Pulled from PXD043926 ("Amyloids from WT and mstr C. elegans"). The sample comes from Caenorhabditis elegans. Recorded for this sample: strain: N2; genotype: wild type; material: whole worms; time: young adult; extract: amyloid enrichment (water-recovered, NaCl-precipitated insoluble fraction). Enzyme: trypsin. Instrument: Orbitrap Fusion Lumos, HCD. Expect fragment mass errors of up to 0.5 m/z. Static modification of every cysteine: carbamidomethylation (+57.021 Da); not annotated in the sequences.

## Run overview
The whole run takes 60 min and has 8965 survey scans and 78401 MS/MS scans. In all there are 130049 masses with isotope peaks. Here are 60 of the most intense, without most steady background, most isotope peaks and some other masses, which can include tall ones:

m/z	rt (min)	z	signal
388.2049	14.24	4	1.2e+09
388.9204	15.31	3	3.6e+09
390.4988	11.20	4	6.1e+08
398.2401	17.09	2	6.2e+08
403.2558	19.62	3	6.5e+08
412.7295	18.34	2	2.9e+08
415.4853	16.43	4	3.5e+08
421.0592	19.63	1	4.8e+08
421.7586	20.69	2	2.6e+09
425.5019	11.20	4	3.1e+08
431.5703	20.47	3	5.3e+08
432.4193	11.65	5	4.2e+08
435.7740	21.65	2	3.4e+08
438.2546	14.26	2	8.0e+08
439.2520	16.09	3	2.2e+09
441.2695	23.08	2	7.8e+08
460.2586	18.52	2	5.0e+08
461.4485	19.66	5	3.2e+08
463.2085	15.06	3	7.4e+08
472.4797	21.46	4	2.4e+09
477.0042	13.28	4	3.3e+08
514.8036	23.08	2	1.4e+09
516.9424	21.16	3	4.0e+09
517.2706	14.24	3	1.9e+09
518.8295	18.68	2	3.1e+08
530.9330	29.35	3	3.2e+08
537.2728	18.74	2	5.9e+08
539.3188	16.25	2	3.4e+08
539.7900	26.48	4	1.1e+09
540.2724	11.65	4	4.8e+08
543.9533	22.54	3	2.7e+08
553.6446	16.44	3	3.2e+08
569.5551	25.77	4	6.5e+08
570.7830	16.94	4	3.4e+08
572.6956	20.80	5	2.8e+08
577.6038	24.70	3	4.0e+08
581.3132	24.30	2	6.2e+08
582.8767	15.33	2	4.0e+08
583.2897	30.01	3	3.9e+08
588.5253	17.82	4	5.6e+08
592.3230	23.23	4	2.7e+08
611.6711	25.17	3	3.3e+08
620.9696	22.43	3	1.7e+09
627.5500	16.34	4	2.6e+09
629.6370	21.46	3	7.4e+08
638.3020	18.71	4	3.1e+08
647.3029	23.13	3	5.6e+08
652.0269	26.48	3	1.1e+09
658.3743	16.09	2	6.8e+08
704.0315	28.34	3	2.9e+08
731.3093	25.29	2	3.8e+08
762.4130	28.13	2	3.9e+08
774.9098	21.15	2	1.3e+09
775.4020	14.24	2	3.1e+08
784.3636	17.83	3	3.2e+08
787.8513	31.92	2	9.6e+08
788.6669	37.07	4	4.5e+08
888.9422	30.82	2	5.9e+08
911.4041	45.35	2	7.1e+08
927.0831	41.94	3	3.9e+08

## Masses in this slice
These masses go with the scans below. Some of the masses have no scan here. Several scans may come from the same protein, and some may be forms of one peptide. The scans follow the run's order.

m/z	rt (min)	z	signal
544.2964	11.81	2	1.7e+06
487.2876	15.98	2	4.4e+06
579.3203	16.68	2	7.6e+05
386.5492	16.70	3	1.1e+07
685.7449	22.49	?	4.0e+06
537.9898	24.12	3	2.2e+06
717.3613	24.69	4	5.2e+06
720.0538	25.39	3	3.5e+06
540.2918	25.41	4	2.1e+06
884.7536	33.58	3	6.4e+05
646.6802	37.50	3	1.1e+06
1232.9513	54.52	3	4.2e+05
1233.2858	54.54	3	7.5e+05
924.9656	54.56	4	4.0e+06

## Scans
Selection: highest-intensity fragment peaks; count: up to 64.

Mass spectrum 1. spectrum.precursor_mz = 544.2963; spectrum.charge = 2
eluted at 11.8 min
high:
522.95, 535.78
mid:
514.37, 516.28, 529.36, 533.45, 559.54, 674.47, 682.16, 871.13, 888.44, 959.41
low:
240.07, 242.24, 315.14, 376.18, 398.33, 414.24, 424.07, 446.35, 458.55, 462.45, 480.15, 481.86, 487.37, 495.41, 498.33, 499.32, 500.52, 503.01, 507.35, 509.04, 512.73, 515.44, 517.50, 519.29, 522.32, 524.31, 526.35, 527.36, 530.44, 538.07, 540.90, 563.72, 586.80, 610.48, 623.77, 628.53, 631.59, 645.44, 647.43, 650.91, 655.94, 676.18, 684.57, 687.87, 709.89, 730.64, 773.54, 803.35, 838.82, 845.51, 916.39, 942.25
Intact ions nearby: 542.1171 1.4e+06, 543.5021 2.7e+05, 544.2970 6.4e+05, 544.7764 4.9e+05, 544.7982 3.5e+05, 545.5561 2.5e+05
Identified fragments:
559.54 y4
674.47 y5
773.54 y6
888.44 y7
959.41 y8
315.14 b3
414.24 b4
529.36 b5
628.53 b6
610.48 b6-H2O
535.78 precursor-H2O(2+)
530.44 b5 isotope
Ranking:
  KADVDVNK(carb)R: 0.90

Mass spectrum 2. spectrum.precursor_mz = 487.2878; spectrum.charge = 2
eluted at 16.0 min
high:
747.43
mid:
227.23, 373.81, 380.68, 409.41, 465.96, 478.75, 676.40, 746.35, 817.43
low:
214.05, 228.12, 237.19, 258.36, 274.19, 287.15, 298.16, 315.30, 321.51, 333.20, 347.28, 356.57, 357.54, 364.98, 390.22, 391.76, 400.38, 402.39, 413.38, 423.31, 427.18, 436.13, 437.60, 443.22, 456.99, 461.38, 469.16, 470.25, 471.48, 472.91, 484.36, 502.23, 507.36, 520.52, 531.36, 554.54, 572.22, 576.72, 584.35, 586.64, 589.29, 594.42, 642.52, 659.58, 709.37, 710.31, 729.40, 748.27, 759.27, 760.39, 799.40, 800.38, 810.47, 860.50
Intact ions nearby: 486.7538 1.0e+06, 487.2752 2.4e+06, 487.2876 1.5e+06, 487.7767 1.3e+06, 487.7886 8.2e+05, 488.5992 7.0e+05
Identified fragments:
333.20 y3
390.22 y4
461.38 y5
589.29 y6
676.40 y7
747.43 y8
860.50 y9
227.23 b2
298.16 b3
584.35 b6
315.30 y3-H2O
443.22 y5-H2O
729.40 y8-H2O
810.47 b9-NH3
748.27 y8 isotope
Ranking:
  LLASQAGSVK: 0.99

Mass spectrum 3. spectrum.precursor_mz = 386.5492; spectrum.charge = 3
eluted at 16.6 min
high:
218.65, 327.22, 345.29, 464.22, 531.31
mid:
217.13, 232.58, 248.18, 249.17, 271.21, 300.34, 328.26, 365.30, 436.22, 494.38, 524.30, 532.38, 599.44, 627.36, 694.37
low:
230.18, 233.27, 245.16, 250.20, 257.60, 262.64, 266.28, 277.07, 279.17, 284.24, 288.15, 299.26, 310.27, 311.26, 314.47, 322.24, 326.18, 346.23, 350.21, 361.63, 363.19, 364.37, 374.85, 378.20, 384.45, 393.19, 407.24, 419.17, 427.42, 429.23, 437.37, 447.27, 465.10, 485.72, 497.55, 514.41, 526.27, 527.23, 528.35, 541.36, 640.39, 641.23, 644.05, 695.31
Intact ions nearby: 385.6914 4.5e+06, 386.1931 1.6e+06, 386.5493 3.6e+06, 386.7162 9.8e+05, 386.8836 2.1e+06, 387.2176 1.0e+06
Identified fragments:
288.15 y2
345.29 y3
531.31 y4
266.28 y4(2+)
694.37 y5
494.38 y7(2+)
327.22 b3
464.22 b4
232.58 b4(2+)
627.36 b5
314.47 b5(2+)
271.21 y2-NH3
299.26 a3
465.10 b4 isotope
532.38 y4 isotope
695.31 y5 isotope
Ranking:
  GLRHYWGLR: 0.99

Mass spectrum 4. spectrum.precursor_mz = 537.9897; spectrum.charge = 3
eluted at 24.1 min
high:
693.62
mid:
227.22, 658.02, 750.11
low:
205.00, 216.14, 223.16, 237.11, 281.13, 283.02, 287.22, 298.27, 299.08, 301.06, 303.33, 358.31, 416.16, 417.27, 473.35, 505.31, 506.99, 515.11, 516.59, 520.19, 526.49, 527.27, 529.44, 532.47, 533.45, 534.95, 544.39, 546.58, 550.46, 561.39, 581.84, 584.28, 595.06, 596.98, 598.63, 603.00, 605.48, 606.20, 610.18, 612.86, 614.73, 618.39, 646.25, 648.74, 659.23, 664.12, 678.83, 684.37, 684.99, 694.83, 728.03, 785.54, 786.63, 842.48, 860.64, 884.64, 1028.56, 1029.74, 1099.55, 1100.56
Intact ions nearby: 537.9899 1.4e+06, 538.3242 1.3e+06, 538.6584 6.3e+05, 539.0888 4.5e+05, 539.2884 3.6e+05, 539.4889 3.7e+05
Relative to scan 2, this peptide measures about 638.39 Da heavier. The peaks in common include scan 2's b2, b3 and b6. Moved by the same mass: that scan's y4 to 1028.56 (y11 here).
Identified fragments:
473.35 y5
544.39 y6
785.54 y8
884.64 y9
1028.56 y11
550.46 y12(2+)
614.73 y13(2+)
658.02 y14(2+)
693.62 y15(2+)
750.11 y16(2+)
227.22 b2
298.27 b3
584.28 b6
786.63 y8 isotope
1029.74 y11 isotope
Ranking:
  LLASQAGSVKLAGLGAR: 0.99

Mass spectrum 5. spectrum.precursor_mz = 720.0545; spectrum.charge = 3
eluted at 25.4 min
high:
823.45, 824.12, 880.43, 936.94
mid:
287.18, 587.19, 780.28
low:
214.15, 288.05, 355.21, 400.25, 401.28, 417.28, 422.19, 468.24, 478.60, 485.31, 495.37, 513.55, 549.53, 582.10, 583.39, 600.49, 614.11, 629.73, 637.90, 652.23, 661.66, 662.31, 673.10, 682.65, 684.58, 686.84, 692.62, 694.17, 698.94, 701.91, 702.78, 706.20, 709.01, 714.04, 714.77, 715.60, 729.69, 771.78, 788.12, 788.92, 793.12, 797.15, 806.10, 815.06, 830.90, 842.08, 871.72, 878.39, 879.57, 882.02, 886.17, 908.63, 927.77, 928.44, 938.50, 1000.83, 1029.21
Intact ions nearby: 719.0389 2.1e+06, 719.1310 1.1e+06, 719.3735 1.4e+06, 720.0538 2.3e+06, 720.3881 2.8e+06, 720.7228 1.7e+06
Identified fragments:
417.28 y3
694.17 y11(2+)
729.69 y12(2+)
780.28 y13(2+)
823.45 y14(2+)
880.43 y15(2+)
936.94 y16(2+)
1000.83 y17(2+)
1029.21 y18(2+)
287.18 b3
400.25 b4
513.55 b5
600.49 b6
495.37 b5-H2O
583.39 b6-NH3
587.19 y9(2+) or y15(3+)
661.66 y5 or y17-H2O(3+)
401.28 b4 isotope
Ranking:
  TGQLLSTAVDNKLREDLER: 0.99

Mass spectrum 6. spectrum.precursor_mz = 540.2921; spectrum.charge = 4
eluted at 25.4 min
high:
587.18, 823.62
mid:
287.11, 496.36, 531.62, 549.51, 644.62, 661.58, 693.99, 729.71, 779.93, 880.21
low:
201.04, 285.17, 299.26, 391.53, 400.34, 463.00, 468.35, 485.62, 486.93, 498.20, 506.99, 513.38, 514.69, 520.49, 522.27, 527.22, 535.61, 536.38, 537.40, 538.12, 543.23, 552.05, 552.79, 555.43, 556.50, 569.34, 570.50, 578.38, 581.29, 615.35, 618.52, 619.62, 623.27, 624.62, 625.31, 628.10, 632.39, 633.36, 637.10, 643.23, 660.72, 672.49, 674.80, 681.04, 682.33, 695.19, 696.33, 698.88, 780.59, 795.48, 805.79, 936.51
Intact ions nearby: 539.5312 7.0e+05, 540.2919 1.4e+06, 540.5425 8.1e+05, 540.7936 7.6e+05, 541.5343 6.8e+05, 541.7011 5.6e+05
Same neutral mass as scan 5, in a different charge state and at about the same time. The peaks in common include that scan's b3, b5, y11(2+), y12(2+), y13(2+), y14(2+), y15(2+) and y16(2+).
Identified fragments:
644.62 y10(2+)
693.99 y11(2+)
463.00 y11(3+)
729.71 y12(2+)
486.93 y12(3+)
779.93 y13(2+)
520.49 y13(3+)
823.62 y14(2+)
549.51 y14(3+)
880.21 y15(2+)
936.51 y16(2+)
287.11 b3
513.38 b5
643.23 y5-H2O
496.36 b5-NH3
587.18 y9(2+) or y15(3+)
661.58 y5 or y17-H2O(3+)
Ranking:
  TGQLLSTAVDNKLREDLER: 0.99

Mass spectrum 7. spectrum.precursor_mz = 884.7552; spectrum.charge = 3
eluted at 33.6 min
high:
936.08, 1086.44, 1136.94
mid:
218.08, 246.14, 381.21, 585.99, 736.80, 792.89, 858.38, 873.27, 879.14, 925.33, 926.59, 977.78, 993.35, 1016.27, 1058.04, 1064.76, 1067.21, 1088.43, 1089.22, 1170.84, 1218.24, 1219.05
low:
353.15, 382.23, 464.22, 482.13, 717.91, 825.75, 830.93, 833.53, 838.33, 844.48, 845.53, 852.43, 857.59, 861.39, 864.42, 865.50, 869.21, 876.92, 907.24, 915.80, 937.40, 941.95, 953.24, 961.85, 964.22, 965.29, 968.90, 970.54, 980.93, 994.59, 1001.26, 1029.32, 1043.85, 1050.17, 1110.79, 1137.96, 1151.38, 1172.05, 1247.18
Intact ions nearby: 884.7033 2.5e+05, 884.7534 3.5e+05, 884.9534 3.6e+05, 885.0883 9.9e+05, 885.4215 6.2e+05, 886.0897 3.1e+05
Identified fragments:
844.48 y7
1170.84 y10
585.99 y10(2+)
736.80 y13(2+)
792.89 y14(2+)
857.59 y15(2+)
907.24 y16(2+)
993.35 y18(2+)
1086.44 y20(2+)
1136.94 y21(2+)
1218.24 y22(2+)
218.08 b2
381.21 b3
482.13 b4
464.22 b4-H2O
353.15 a3
879.14 precursor-H2O(3+)
382.23 b3 isotope
Ranking:
  CGYTGEDGVEISVDPTKAEQLVER: 0.90

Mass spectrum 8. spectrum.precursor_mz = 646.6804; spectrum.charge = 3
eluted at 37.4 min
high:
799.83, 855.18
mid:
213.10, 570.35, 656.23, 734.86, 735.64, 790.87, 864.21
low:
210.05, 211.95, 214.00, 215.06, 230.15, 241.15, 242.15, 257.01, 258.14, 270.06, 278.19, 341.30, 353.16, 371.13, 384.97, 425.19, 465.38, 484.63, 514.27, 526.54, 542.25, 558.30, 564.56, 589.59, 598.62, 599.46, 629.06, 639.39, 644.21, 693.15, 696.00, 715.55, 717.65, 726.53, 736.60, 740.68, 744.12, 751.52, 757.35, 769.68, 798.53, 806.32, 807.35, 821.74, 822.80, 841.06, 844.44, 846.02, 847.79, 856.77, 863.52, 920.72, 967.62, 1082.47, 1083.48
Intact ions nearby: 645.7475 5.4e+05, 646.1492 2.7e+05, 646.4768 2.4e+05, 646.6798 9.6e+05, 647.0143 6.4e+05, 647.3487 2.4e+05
Identified fragments:
278.19 y2
425.19 y3
639.39 y5
967.62 y8
1082.47 y9
598.62 y10(2+)
656.23 y11(2+)
734.86 y13(2+)
799.83 y14(2+)
863.52 y15(2+)
213.10 b2
341.30 b3
757.35 b14(2+)
790.87 y14-NH3(2+) or y14-H2O(2+)
Ranking:
  VLQEGTDIDLSKLTFMK: 0.99

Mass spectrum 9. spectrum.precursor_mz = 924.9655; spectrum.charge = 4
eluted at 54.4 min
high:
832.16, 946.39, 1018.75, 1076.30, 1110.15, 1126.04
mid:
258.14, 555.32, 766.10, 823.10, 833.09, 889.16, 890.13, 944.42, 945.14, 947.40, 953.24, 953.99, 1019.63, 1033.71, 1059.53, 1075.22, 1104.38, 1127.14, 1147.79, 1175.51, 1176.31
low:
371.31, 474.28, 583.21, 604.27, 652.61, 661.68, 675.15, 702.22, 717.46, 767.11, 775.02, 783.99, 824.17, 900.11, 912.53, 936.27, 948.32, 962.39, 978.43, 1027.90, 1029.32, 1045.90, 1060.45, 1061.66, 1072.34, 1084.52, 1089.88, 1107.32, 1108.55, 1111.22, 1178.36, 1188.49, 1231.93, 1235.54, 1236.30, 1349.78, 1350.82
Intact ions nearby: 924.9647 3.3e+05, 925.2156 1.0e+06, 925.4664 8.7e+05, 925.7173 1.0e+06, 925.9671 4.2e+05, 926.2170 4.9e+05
Identified fragments:
946.39 y7
1059.53 y8
1350.82 y10
889.16 y14(2+)
953.24 y15(2+)
1018.75 y16(2+)
1075.22 y17(2+)
1126.04 y18(2+)
1231.93 y20(2+)
1076.30 y26(3+)
258.14 b3
371.31 b4
1107.32 b10
1235.54 b11
775.02 b14(2+)
1110.15 b20(2+)
583.21 b6-H2O
947.40 y7 isotope
1060.45 y8 isotope
Ranking:
  AGELTEEDFDKIVTIMQNPSQYKIPNWFLNR: 0.99

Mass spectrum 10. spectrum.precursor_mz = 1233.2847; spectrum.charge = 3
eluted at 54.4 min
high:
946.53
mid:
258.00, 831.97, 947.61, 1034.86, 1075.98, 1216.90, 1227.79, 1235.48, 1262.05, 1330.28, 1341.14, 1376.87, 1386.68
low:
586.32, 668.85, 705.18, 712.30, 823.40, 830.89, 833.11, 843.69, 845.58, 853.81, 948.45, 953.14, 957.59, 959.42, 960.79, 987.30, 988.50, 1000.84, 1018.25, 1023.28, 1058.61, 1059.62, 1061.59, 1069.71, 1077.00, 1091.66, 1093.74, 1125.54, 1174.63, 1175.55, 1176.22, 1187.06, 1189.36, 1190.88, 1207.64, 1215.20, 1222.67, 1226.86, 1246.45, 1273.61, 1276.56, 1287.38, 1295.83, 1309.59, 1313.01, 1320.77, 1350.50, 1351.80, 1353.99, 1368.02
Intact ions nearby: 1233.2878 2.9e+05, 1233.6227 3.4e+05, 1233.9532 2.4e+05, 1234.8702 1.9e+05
Identified fragments:
946.53 y7
1059.62 y8
1350.50 y10
953.14 y15(2+)
1125.54 y18(2+)
1295.83 y21(2+)
1075.98 y26(3+)
258.00 b3
1235.48 b11
960.79 b17(2+)
712.30 b7-H2O
1018.25 b18(2+) or y16(2+)
947.61 y7 isotope
Ranking:
  AGELTEEDFDKIVTIMQNPSQYKIPNWFLNR via the M+1 peak: 0.90

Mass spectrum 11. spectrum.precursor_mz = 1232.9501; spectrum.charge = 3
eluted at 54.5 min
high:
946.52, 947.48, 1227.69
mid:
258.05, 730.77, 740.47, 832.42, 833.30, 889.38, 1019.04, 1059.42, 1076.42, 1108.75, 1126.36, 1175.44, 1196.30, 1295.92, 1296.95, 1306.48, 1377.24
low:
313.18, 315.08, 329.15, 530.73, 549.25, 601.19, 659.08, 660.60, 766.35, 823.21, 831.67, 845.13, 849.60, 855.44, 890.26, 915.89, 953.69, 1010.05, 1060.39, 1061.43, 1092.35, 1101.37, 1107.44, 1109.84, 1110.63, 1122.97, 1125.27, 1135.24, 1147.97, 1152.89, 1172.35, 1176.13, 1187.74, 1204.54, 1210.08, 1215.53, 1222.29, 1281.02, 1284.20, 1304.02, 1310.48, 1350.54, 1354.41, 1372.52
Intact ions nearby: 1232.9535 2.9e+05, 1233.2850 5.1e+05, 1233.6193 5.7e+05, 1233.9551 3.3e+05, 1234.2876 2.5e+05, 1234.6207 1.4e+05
Same neutral mass as scan 9, at another charge and at about the same time. Shared peaks include that scan's b3, b10, y7, y8, y10 and y14(2+).
Identified fragments:
549.25 y4
849.60 y6
946.52 y7
1059.42 y8
1187.74 y9
1350.54 y10
889.38 y14(2+)
1175.44 y19(2+)
1295.92 y21(2+)
258.05 b3
601.19 b6
1107.44 b10
831.67 b15(2+)
832.42 y6-NH3 or y13(2+)
947.48 y7 isotope
1060.39 y8 isotope
Ranking:
  AGELTEEDFDKIVTIMQNPSQYKIPNWFLNR: 0.99

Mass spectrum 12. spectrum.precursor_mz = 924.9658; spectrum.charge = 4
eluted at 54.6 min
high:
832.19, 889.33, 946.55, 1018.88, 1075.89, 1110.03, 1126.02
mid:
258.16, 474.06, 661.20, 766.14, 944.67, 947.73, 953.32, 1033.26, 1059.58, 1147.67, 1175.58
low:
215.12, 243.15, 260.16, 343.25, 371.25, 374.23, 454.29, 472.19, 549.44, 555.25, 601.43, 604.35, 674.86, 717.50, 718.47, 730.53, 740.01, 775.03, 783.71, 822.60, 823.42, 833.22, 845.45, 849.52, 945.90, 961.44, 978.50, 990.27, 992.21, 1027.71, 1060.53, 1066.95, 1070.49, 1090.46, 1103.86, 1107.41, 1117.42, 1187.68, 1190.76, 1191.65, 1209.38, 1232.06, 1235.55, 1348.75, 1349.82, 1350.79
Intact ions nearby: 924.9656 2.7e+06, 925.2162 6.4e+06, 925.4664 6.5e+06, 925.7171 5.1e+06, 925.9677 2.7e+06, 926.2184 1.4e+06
Same precursor as scan 9 and at about the same time. Shared peaks include that scan's y8, y10, y14(2+), y15(2+), y16(2+), y18(2+), y20(2+) and y26(3+).
Identified fragments:
549.44 y4
849.52 y6
946.55 y7
474.06 y7(2+)
1059.58 y8
1187.68 y9
1350.79 y10
740.01 y11(2+)
889.33 y14(2+)
953.32 y15(2+)
1018.88 y16(2+)
1126.02 y18(2+)
1175.58 y19(2+)
1232.06 y20(2+)
990.27 y24(3+)
1033.26 y25(3+)
1075.89 y26(3+)
1147.67 y28(3+)
1209.38 y30(3+)
258.16 b3
371.25 b4
472.19 b5
601.43 b6
845.45 b8
1107.41 b10
1235.55 b11
1348.75 b12
674.86 b12(2+)
775.03 b14(2+)
961.44 b17(2+)
1110.03 b20(2+)
454.29 b5-H2O
822.60 b15-H2O(2+)
343.25 a4
783.71 y12(2+) or y19(3+)
947.73 y7 isotope
1060.53 y8 isotope
1349.82 b12 isotope
Ranking:
  AGELTEEDFDKIVTIMQNPSQYKIPNWFLNR: 0.99

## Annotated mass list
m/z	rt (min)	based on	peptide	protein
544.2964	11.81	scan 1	KADVDVNK(carb)R	rps-18
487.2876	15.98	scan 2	LLASQAGSVK	gcst-1
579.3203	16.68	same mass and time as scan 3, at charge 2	GLRHYWGLR	rps-18
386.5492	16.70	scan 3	GLRHYWGLR	rps-18
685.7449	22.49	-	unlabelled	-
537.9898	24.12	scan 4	LLASQAGSVKLAGLGAR	gcst-1
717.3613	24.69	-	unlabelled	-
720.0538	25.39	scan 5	TGQLLSTAVDNKLREDLER	rps-18
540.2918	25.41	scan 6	TGQLLSTAVDNKLREDLER	rps-18
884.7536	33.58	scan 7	CGYTGEDGVEISVDPTKAEQLVER	gcst-1
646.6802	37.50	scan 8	VLQEGTDIDLSKLTFMK	gcst-1
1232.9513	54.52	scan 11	AGELTEEDFDKIVTIMQNPSQYKIPNWFLNR	rps-18
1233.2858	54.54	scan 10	AGELTEEDFDKIVTIMQNPSQYKIPNWFLNR via the M+1 peak	rps-18
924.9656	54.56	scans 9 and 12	AGELTEEDFDKIVTIMQNPSQYKIPNWFLNR	rps-18

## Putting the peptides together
- Scans 1, 3, 5, 6, 9, 10, 11 and 12: 4 peptides of Small ribosomal subunit protein uS13 (rps-18, O18240). These scans cover residues 47-86, 95-113 and 122-130 of its 154 residues.
- Scans 2, 4, 7 and 8: 4 peptides of Aminomethyltransferase (gcst-1, Q22968). These scans cover residues 184-200 and 217-257 of its 402 residues.